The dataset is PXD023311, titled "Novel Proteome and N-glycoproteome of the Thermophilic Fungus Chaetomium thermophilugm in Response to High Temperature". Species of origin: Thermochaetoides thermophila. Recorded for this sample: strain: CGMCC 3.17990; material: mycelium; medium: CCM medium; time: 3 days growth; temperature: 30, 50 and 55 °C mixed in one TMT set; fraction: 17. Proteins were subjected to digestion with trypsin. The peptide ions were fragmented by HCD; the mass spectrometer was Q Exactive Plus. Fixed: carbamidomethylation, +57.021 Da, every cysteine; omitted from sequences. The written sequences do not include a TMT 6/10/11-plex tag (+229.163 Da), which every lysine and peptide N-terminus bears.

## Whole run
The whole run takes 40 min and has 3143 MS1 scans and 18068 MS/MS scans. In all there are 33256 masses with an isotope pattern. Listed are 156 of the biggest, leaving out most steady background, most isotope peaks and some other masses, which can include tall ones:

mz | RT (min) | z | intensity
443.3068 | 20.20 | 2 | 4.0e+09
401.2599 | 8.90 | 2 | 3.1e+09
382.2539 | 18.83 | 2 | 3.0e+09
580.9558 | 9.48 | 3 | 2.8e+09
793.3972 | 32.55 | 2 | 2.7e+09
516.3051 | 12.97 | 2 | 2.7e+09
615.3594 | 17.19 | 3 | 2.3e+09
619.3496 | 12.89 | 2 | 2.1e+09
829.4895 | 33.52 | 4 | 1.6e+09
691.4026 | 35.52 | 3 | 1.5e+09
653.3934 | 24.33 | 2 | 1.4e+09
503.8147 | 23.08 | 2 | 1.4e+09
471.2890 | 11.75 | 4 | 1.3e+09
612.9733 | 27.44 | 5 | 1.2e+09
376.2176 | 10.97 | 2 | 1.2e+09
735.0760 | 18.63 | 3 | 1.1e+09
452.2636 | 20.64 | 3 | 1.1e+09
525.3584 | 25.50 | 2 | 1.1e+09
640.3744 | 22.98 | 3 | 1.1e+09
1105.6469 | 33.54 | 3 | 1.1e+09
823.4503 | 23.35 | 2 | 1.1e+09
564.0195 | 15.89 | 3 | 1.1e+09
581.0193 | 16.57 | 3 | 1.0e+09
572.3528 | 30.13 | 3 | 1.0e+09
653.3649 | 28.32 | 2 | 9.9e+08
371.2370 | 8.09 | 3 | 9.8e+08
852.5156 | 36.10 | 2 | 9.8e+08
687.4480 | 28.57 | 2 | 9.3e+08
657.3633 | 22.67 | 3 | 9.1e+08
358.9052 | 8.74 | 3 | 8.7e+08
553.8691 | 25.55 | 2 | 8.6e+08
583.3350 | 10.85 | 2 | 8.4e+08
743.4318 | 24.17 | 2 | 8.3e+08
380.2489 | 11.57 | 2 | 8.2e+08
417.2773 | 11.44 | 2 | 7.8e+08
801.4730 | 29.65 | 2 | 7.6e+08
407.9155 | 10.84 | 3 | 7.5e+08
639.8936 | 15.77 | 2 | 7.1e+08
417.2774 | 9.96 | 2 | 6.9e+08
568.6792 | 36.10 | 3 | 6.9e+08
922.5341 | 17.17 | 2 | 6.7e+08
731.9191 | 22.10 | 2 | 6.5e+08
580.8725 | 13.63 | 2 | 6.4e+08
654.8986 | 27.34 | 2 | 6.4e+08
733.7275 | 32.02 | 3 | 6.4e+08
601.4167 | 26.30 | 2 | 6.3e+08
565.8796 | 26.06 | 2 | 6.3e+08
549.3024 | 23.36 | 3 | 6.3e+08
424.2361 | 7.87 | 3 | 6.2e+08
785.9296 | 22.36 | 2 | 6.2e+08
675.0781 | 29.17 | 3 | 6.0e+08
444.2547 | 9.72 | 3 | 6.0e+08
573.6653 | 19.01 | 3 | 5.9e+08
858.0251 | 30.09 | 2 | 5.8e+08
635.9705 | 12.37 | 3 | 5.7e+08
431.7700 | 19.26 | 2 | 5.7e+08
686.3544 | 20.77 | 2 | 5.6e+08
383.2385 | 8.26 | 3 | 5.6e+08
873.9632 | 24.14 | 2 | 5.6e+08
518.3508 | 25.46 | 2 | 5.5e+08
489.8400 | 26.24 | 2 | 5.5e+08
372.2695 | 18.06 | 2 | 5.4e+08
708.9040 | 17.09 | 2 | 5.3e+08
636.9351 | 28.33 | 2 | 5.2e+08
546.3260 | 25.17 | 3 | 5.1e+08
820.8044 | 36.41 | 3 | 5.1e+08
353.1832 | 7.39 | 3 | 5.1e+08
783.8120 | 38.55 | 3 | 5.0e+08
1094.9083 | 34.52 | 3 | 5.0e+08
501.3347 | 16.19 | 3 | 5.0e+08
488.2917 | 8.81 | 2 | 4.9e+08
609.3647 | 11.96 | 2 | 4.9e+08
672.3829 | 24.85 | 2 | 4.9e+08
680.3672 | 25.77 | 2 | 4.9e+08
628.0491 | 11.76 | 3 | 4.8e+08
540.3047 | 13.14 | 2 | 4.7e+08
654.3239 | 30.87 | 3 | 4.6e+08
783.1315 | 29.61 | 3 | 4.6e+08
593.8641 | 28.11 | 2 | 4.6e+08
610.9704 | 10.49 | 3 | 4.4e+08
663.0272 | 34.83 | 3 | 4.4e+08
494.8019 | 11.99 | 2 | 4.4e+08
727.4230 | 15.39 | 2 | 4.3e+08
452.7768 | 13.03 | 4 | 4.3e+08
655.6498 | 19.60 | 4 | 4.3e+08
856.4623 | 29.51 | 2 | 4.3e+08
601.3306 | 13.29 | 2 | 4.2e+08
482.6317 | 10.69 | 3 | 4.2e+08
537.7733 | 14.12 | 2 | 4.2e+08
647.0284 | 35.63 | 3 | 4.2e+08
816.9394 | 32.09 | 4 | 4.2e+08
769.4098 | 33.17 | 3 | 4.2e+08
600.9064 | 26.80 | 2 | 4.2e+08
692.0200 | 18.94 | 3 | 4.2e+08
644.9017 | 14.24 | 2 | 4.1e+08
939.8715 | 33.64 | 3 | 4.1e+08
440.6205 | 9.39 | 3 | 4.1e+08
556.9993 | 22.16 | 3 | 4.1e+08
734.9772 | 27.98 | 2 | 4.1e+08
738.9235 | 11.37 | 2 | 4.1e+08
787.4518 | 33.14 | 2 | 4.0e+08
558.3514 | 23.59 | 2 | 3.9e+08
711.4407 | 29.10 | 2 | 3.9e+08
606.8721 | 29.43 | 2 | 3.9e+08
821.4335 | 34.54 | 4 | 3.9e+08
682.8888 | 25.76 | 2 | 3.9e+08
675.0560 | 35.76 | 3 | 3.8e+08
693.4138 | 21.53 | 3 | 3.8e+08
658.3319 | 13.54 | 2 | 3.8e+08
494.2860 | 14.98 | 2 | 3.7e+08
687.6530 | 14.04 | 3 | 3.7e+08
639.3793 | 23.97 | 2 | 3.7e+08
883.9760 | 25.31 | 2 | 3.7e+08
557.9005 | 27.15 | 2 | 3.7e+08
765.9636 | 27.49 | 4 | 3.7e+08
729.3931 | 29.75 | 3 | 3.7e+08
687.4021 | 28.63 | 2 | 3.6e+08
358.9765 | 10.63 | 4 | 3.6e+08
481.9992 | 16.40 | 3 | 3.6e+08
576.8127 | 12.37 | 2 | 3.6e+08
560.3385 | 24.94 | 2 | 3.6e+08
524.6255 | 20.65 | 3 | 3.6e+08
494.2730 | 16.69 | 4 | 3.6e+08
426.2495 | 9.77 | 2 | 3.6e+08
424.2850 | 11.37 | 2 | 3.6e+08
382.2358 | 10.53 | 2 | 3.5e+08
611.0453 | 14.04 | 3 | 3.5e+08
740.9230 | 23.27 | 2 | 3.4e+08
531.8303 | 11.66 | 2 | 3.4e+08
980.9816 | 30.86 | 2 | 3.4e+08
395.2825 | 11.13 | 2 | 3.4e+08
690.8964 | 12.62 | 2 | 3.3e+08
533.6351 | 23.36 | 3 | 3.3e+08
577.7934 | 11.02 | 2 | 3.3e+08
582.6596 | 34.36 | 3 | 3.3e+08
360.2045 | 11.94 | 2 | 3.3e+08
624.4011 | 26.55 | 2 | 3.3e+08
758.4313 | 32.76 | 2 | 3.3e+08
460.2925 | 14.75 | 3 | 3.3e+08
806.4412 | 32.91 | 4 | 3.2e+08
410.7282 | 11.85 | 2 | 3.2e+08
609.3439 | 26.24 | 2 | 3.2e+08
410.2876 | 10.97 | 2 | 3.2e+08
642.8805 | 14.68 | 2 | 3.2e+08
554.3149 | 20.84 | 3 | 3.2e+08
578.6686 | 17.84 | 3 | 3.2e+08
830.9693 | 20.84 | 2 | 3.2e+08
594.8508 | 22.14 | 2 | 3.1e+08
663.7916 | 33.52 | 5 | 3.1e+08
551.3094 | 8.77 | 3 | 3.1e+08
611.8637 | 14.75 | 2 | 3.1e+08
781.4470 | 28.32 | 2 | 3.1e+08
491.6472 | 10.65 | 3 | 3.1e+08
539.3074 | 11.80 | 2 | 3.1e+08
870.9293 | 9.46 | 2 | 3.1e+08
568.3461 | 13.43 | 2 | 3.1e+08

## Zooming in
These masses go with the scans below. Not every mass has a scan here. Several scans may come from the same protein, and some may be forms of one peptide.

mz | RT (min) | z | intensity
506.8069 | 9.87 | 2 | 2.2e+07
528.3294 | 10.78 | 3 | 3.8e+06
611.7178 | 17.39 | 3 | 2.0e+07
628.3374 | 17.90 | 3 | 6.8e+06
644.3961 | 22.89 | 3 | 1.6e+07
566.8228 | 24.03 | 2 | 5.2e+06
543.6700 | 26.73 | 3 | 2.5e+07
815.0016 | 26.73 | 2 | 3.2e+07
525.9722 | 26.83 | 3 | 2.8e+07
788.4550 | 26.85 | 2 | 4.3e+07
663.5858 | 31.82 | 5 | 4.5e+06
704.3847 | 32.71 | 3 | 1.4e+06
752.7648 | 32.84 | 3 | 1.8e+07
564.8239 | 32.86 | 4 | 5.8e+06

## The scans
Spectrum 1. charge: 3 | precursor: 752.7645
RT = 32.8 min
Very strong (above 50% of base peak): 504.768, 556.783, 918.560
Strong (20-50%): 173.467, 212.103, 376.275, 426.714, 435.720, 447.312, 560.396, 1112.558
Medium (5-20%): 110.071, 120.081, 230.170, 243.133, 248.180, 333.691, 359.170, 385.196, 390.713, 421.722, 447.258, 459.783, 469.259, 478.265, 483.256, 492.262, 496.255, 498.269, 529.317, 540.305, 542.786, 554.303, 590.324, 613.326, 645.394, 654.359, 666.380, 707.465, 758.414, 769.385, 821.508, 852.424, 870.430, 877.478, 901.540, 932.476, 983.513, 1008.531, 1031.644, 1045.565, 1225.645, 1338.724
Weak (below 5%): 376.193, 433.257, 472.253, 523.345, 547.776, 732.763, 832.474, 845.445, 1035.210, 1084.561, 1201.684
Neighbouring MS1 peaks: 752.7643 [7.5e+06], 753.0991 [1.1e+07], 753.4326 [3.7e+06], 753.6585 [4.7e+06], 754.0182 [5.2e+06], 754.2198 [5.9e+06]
Putative peptide: MHGVDTLEILPNFLAK
Assignment confidence: almost certain
Close rivals: none in contention
Protein: G domain-containing protein (CTHT_0071850, G0SFR6, Chaetomium thermophilum)
Matched peaks:
110.071,H immonium
120.081,F immonium
212.103,internal-PN
230.170,cleaved tag
243.133,internal-LE
359.170,internal-PNF
376.193,b5-H2O++
376.275,y1
385.196,b5++
426.714,b6-H2O++
435.720,b6++
447.312,y2
459.783,y6++
472.253,internal-LPNF
483.256,b7-H2O++
492.262,b7++
498.269,b2
547.776,b8-H2O++
556.783,b8++
560.396,y3
613.326,b9++
654.359,b4
707.465,y4
769.385,b5
821.508,y5
852.424,b6-H2O
870.430,b6
901.540,y6-NH3
918.560,y6
983.513,b7
1031.644,y7
1084.561,a8
1112.558,b8
1225.645,b9
1338.724,b10

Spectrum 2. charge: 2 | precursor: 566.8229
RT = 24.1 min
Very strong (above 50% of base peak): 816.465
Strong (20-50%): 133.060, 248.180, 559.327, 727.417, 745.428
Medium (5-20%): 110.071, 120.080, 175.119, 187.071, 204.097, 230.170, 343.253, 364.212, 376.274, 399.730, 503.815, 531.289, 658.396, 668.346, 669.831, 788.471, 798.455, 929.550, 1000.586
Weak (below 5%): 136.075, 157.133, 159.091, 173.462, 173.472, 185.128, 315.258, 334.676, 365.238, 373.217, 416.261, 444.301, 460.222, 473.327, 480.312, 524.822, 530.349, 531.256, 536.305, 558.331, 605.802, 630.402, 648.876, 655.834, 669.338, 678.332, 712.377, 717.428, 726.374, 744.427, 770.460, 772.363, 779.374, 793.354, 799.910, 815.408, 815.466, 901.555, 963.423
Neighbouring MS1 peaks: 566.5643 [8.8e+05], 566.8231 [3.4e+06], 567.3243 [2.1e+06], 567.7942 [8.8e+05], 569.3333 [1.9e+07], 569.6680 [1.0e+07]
Putative peptide: ITDVSALAN
Assignment confidence: almost certain
Close rivals: none in contention
Protein: pyridoxal kinase (CTHT_0061020, G0SF71, Chaetomium thermophilum)
Matched peaks:
133.060,y1
157.133,internal-AL-CO
185.128,internal-AL
187.071,y2-NH3
204.097,y2
230.170,cleaved tag
315.258,a1
343.253,b1
444.301,b2
559.327,b3
630.402,a4
658.396,b4
727.417,b5-H2O
745.428,b5
788.471,a6
798.455,b6-H2O
816.465,b6
901.555,a7
929.550,b7
1000.586,b8

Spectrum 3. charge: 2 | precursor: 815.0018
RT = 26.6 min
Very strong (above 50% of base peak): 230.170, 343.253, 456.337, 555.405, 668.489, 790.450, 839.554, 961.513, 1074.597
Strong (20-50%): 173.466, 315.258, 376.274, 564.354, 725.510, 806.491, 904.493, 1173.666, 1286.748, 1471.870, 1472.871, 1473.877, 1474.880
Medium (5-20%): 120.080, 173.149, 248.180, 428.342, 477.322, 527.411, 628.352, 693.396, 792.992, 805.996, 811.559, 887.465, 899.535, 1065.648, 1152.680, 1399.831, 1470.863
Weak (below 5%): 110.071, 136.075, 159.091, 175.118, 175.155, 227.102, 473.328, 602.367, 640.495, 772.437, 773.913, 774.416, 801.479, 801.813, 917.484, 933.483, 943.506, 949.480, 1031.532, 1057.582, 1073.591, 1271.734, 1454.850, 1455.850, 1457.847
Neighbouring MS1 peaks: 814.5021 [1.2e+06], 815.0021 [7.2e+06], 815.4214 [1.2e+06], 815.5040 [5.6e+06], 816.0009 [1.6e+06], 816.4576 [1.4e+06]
Putative peptide: LLVLGNPESTK
Assignment confidence: almost certain
Close rivals: none in contention
Protein: G domain-containing protein (CTHT_0071850, G0SFR6, Chaetomium thermophilum)
Matched peaks:
227.102,internal-PE
230.170,cleaved tag
315.258,a1
343.253,b1
376.274,y1
428.342,a2
456.337,b2
477.322,y2
527.411,a3
555.405,b3
564.354,y3
640.495,a4
668.489,b4
693.396,y4
725.510,b5
772.437,y5-H2O
790.450,y5
805.996,precursor-H2O++
806.491,precursor-NH3++
811.559,a6
839.554,b6
887.465,y6-NH3
904.493,y6
943.506,y7-H2O
961.513,y7
1065.648,b8
1074.597,y8
1152.680,b9
1173.666,y9
1286.748,y10

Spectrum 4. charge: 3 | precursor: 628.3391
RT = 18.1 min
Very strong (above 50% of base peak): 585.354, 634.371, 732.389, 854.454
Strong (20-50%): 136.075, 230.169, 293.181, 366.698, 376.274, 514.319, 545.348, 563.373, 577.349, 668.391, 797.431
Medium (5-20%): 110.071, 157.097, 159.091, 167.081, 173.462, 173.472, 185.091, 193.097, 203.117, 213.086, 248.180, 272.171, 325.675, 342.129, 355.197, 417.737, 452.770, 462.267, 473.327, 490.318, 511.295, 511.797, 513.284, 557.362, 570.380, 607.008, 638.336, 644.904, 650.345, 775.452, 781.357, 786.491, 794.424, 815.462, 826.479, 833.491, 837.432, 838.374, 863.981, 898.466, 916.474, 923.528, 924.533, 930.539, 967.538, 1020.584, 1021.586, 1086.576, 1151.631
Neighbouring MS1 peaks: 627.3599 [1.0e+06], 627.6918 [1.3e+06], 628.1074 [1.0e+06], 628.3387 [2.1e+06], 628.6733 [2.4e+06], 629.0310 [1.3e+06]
Putative peptide: GNLAM(+15.99)PSIGYGSNK
Assignment confidence: almost certain
Close rivals: none in contention
Protein: 60S ribosomal protein L32-like protein (CTHT_0027000, G0S6V4, Chaetomium thermophilum)
Matched peaks:
136.075,Y immonium
157.097,internal-PS-CO
167.081,internal-PS-H2O
185.091,internal-PS
230.169,cleaved tag
355.197,internal-PSIG
376.274,y1
490.318,y2
514.319,b3
557.362,a4
577.349,y3
585.354,b4
607.008,precursor-CH4SO+++
634.371,y4
668.391,b5-CH4SO
732.389,b5
797.431,y5
837.432,y6-NH3
854.454,y6
898.466,b7-H2O
916.474,b7
967.538,y7
1086.576,b9
1151.631,y9

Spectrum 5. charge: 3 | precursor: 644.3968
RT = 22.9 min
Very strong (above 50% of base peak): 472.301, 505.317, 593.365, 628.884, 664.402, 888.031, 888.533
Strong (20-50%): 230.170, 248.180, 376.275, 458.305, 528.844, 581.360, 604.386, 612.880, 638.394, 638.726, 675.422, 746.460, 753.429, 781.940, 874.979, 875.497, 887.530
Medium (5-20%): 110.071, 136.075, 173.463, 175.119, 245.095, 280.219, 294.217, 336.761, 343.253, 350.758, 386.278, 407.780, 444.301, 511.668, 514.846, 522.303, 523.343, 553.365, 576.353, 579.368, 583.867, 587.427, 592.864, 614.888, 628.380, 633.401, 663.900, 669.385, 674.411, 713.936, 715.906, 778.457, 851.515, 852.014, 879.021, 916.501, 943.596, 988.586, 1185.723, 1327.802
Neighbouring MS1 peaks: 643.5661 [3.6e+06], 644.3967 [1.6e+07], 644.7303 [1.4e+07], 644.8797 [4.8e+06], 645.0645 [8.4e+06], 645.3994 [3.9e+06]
Putative peptide: KINELEAAVEK
Assignment confidence: almost certain
Close rivals: none in contention
Protein: Nuclear segregation protein (Bfr1)-like protein (CTHT_0030150, G0S3P7, Chaetomium thermophilum)
Matched peaks:
230.170,cleaved tag
294.217,b1++
350.758,b2++
376.275,y1
407.780,b3++
472.301,b4++
505.317,y2
528.844,b5++
587.427,b1
593.365,b6++
604.386,y3
628.884,b7++
638.394,precursor-H2O+++
638.726,precursor-NH3+++
664.402,b8++
675.422,y4
713.936,b9++
746.460,y5
778.457,b10++
875.497,y6
943.596,b4
988.586,y7
1185.723,b6
1327.802,b8

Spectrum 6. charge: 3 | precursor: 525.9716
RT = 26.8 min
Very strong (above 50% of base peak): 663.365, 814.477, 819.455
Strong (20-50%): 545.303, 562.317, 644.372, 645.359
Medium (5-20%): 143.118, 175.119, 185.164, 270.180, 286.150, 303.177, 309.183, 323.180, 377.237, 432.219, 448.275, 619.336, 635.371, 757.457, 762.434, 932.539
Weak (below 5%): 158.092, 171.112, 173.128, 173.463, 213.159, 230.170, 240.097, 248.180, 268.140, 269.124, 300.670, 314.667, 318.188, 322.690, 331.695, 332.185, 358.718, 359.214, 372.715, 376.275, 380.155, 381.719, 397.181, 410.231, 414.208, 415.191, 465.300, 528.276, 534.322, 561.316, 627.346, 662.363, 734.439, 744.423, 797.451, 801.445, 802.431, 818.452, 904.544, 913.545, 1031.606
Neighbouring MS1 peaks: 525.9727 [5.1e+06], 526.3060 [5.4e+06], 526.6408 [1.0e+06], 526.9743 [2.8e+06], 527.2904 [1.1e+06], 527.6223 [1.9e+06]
Putative peptide: FANTVGIVIEQR
Assignment confidence: almost certain
Close rivals: none in contention
Protein: 3-hydroxyanthranilate 3,4-dioxygenase (BNA1, G0SCC1, Chaetomium thermophilum)
Matched peaks:
143.118,internal-GI-CO
158.092,y1-NH3
171.112,internal-GI
175.119,y1
185.164,internal-IV-CO
213.159,internal-IV
230.170,cleaved tag
270.180,internal-VGI
286.150,y2-NH3
303.177,y2
322.690,y5++
377.237,b1
414.208,y3-H2O
415.191,y3-NH3
432.219,y3
448.275,b2
528.276,y4-NH3
534.322,a3
545.303,y4
562.317,b3
627.346,y5-NH3
635.371,a4
644.372,y5
645.359,b4-H2O
663.365,b4
734.439,a5
744.423,b5-H2O
757.457,y6
762.434,b5
797.451,y7-NH3
801.445,b6-H2O
802.431,b6-NH3
814.477,y7
819.455,b6
904.544,a7
913.545,y8
932.539,b7
1031.606,b8

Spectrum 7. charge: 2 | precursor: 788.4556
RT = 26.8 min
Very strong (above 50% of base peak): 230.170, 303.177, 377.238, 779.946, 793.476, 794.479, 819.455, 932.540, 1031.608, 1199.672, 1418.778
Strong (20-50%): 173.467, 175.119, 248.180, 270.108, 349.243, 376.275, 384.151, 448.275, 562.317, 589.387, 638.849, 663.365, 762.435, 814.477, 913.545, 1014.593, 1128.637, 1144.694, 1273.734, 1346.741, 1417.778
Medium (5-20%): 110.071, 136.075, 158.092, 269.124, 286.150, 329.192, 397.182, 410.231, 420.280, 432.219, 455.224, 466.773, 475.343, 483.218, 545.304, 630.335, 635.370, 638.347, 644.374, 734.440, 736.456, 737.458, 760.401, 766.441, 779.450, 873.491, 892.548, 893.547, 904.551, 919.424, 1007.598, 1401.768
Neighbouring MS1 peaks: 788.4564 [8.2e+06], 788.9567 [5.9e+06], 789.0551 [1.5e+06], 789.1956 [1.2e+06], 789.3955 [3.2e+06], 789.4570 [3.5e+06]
Same neutral mass as scan 6, at another charge and at about the same time. Shared peaks include scan 6's b8, y1, y2, y3, y4, y5, y7 and y8.
Putative peptide: FANTVGIVIEQR
Assignment confidence: almost certain
Close rivals: none in contention
Protein: 3-hydroxyanthranilate 3,4-dioxygenase (BNA1, G0SCC1, Chaetomium thermophilum)
Matched peaks:
158.092,y1-NH3
175.119,y1
230.170,cleaved tag
286.150,y2-NH3
303.177,y2
349.243,a1
377.238,b1
420.280,a2
432.219,y3
448.275,b2
545.304,y4
562.317,b3
635.370,a4
644.374,y5
663.365,b4
734.440,a5
762.435,b5
779.450,precursor-H2O++
779.946,precursor-NH3++
814.477,y7
819.455,b6
913.545,y8
932.540,b7
1014.593,y9
1031.608,b8
1128.637,y10
1144.694,b9
1199.672,y11
1273.734,b10

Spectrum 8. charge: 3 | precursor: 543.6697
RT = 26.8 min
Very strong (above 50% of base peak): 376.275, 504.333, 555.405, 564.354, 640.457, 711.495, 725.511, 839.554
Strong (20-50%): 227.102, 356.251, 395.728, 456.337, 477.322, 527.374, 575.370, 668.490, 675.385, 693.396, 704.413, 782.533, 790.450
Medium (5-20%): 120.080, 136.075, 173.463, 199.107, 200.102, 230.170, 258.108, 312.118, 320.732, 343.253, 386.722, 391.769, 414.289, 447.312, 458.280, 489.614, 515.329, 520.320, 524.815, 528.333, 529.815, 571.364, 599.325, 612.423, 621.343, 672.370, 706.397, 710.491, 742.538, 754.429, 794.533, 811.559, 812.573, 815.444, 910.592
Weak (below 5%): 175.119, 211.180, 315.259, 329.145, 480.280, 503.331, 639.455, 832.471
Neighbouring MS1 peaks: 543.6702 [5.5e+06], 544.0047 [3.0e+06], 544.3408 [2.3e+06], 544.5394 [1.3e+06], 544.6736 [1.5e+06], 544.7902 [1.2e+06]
Same neutral mass as scan 3, at another charge and at about the same time. The peaks in common include scan 3's b4, b5, b6, y1, y2, y3, y4 and y5.
Putative peptide: LLVLGNPESTK
Assignment confidence: almost certain
Close rivals: none in contention
Protein: G domain-containing protein (CTHT_0071850, G0SFR6, Chaetomium thermophilum)
Matched peaks:
199.107,internal-PE-CO
227.102,internal-PE
230.170,cleaved tag
315.259,a1
343.253,b1
376.275,y1
386.722,y5-H2O++
395.728,y5++
456.337,b2
477.322,y2
555.405,b3
564.354,y3
668.490,b4
675.385,y4-H2O
693.396,y4
725.511,b5
790.450,y5
811.559,a6
839.554,b6

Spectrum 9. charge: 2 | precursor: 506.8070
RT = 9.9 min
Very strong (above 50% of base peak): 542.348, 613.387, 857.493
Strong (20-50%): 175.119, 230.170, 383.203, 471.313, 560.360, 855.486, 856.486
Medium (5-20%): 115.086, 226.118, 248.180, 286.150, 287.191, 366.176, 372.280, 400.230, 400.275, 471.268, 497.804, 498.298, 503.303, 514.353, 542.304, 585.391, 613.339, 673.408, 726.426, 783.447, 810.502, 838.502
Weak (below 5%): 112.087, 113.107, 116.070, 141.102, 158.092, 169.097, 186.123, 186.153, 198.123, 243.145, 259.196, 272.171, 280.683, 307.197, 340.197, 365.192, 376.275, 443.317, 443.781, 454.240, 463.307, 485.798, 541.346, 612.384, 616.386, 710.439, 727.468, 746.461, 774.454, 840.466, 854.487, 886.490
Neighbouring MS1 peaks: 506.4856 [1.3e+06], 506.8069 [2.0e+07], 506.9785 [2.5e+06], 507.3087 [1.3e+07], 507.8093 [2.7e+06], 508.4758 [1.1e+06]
Putative peptide: GLAAAPQR
Assignment confidence: almost certain
Close rivals: none in contention
Protein: Nuclear segregation protein (Bfr1)-like protein (CTHT_0030150, G0S3P7, Chaetomium thermophilum)
Matched peaks:
112.087,R-NH3 immonium
141.102,internal-AP-CO
158.092,y1-NH3
169.097,internal-AP
175.119,y1
198.123,internal-PQ-CO
226.118,internal-PQ
230.170,cleaved tag
259.196,a1
286.150,y2-NH3
287.191,b1
372.280,a2
383.203,y3-NH3
400.230,y3
400.275,b2
443.317,a3
454.240,y4-NH3
471.268,y4
471.313,b3
497.804,precursor-H2O++
498.298,precursor-NH3++
514.353,a4
542.304,y5
542.348,b4
585.391,a5
613.339,y6
613.387,b5
710.439,b6
726.426,y7
810.502,a7
838.502,b7

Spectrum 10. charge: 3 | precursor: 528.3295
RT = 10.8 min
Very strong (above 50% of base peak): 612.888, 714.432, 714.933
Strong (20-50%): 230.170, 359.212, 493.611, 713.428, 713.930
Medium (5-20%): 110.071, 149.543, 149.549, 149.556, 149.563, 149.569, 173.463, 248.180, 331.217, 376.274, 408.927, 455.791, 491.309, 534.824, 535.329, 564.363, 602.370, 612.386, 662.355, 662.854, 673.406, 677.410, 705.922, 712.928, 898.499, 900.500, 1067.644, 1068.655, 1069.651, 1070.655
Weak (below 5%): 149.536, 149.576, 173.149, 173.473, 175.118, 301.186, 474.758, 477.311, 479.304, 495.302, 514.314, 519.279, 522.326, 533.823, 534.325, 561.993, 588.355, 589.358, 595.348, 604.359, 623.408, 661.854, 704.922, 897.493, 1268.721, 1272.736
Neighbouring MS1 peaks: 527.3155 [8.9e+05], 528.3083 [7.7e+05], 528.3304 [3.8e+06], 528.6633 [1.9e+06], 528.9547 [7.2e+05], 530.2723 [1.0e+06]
Putative peptide: EPPKAPEK
Assignment confidence: almost certain
Close rivals: none in contention
Protein: Putative U3 snoRNP protein (CTHT_0037800, G0S872, Chaetomium thermophilum)
Matched peaks:
230.170,cleaved tag
331.217,a1
359.212,b1
376.274,y1
408.927,y7+++
455.791,b4++
491.309,b5++
522.326,precursor-H2O+++
564.363,y6++
595.348,b7-H2O++
602.370,y3
604.359,b7++
612.888,y7++
623.408,internal-PPKA
673.406,y4

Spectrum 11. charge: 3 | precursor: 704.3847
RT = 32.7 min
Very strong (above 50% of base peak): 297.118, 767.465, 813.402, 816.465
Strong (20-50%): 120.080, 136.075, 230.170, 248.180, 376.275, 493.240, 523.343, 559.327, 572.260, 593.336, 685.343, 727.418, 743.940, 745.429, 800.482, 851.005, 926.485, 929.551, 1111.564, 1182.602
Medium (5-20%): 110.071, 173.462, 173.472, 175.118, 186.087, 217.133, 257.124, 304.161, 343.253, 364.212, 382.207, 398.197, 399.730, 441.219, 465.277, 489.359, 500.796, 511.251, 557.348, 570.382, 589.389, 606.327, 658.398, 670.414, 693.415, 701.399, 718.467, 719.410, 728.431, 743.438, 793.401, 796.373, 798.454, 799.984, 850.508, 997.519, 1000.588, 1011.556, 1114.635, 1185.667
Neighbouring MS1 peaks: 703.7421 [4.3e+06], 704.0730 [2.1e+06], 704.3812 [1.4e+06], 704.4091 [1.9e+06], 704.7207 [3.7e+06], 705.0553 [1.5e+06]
Against scan 2, the neutral mass is about 978.50 Da heavier. Recurring here: scan 2's b1, b3, b4, b5, b6, b7 and b8. Moved by the same mass: scan 2's y1 to 1111.564 (y9 here), y2 to 1182.602 (y10 here).
Putative peptide: ITDVSALANAIQIMHER
Assignment confidence: almost certain
Close rivals: none in contention
Protein: pyridoxal kinase (CTHT_0061020, G0SF71, Chaetomium thermophilum)
Matched peaks:
110.071,H immonium
175.118,y1
186.087,internal-AN
230.170,cleaved tag
257.124,internal-ANA
304.161,y2
343.253,b1
398.197,y6-H2O++
441.219,y3
559.327,b3
572.260,y4
658.398,b4
685.343,y5
727.418,b5-H2O
745.429,b5
796.373,y6-NH3
798.454,b6-H2O
813.402,y6
816.465,b6
926.485,y7
929.551,b7
997.519,y8
1000.588,b8
1111.564,y9
1114.635,b9
1182.602,y10
1185.667,b10

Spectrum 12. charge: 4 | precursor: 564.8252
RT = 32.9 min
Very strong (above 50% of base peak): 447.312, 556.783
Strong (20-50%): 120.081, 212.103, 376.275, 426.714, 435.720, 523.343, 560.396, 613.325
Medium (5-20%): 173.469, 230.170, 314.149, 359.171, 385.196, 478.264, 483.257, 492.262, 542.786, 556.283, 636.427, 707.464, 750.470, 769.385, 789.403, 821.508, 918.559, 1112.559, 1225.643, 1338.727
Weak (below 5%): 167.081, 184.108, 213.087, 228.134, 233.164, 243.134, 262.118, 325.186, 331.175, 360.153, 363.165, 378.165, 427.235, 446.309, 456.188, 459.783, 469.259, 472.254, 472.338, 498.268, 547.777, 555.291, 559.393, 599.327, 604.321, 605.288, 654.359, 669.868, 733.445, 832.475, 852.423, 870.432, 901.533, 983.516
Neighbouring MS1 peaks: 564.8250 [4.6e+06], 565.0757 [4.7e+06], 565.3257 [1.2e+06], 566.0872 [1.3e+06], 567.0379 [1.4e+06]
The same neutral mass as scan 1, in a different charge state and at about the same time. Shared peaks include scan 1's b10, y1, y2, y3, y4, y5, y6 and y6++.
Putative peptide: MHGVDTLEILPNFLAK
Assignment confidence: almost certain
Close rivals: none in contention
Protein: G domain-containing protein (CTHT_0071850, G0SFR6, Chaetomium thermophilum)
Matched peaks:
120.081,F immonium
184.108,internal-PN-CO
212.103,internal-PN
230.170,cleaved tag
243.134,internal-LE
262.118,internal-NF
325.186,internal-LPN
359.171,internal-PNF
376.275,y1
385.196,b5++
426.714,b6-H2O++
435.720,b6++
447.312,y2
459.783,y6++
472.254,internal-LPNF
483.257,b7-H2O++
492.262,b7++
498.268,b2
547.777,b8-H2O++
555.291,b3
556.783,b8++
560.396,y3
604.321,b9-H2O++
613.325,b9++
654.359,b4
669.868,b10++
707.464,y4
769.385,b5
821.508,y5
852.423,b6-H2O
870.432,b6
901.533,y6-NH3
918.559,y6
983.516,b7
1112.559,b8
1225.643,b9
1338.727,b10

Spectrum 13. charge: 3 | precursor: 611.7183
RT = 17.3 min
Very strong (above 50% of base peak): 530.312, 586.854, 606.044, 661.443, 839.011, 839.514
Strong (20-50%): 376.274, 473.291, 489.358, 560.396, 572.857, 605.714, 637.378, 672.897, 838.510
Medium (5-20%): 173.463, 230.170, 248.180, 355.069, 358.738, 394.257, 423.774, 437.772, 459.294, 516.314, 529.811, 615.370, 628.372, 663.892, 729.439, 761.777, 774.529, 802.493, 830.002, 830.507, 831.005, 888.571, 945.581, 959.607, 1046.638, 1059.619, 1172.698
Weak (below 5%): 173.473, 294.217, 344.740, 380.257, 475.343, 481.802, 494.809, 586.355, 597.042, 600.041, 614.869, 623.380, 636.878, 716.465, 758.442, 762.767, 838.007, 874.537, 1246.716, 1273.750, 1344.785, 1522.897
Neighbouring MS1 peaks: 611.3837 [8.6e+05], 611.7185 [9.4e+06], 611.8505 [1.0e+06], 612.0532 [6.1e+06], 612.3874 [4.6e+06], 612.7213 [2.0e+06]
Putative peptide: KEASANLTALK
Assignment confidence: almost certain
Close rivals: none in contention
Protein: Nuclear segregation protein (Bfr1)-like protein (CTHT_0030150, G0S3P7, Chaetomium thermophilum)
Matched peaks:
230.170,cleaved tag
294.217,b1++
358.738,b2++
376.274,y1
394.257,b3++
437.772,b4++
473.291,b5++
489.358,y2
530.312,b6++
560.396,y3
586.854,b7++
605.714,precursor-H2O+++
606.044,precursor-NH3+++
628.372,b8-H2O++
637.378,b8++
661.443,y4
663.892,b9-H2O++
672.897,b9++
716.465,b2
729.439,b10++
774.529,y5
874.537,b4
888.571,y6
945.581,b5
959.607,y7
1046.638,y8
1059.619,b6
1172.698,b7
1246.716,y10
1273.750,b8
1344.785,b9

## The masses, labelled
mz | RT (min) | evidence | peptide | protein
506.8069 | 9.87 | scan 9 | GLAAAPQR | Nuclear segregation protein (Bfr1)-like protein (G0S3P7)
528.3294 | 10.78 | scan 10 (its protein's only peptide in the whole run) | EPPKAPEK | Putative U3 snoRNP protein (G0S872) (rests on one peptide)
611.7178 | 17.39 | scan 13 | KEASANLTALK | Nuclear segregation protein (Bfr1)-like protein (G0S3P7)
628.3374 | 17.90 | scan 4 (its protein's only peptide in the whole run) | GNLAM(+15.99)PSIGYGSNK | 60S ribosomal protein L32-like protein (G0S6V4) (rests on one peptide)
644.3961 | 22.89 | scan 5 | KINELEAAVEK | Nuclear segregation protein (Bfr1)-like protein (G0S3P7)
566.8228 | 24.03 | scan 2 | ITDVSALAN | pyridoxal kinase (G0SF71)
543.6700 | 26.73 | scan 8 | LLVLGNPESTK | G domain-containing protein (G0SFR6)
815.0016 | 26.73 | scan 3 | LLVLGNPESTK | G domain-containing protein (G0SFR6)
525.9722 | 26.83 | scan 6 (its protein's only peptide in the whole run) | FANTVGIVIEQR | BNA1 (rests on one peptide)
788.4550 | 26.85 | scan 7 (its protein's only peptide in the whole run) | FANTVGIVIEQR | BNA1 (rests on one peptide)
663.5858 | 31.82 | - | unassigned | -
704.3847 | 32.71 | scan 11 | ITDVSALANAIQIMHER | pyridoxal kinase (G0SF71)
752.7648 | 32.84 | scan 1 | MHGVDTLEILPNFLAK | G domain-containing protein (G0SFR6)
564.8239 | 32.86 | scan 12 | MHGVDTLEILPNFLAK | G domain-containing protein (G0SFR6)

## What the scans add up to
- Scans 1, 3, 8 and 12: 2 peptides of G domain-containing protein (CTHT_0071850, G0SFR6, Chaetomium thermophilum). These scans cover residues 27-37 and 280-295 of its 521 residues.
- Scans 2 and 11: 2 peptides of pyridoxal kinase (CTHT_0061020, G0SF71, Chaetomium thermophilum). These scans cover residues 162-178 of its 392 residues.
- Scans 5, 9 and 13: 3 peptides of Nuclear segregation protein (Bfr1)-like protein (CTHT_0030150, G0S3P7, Chaetomium thermophilum). These scans cover residues 133-143, 219-229 and 334-341 of its 506 residues.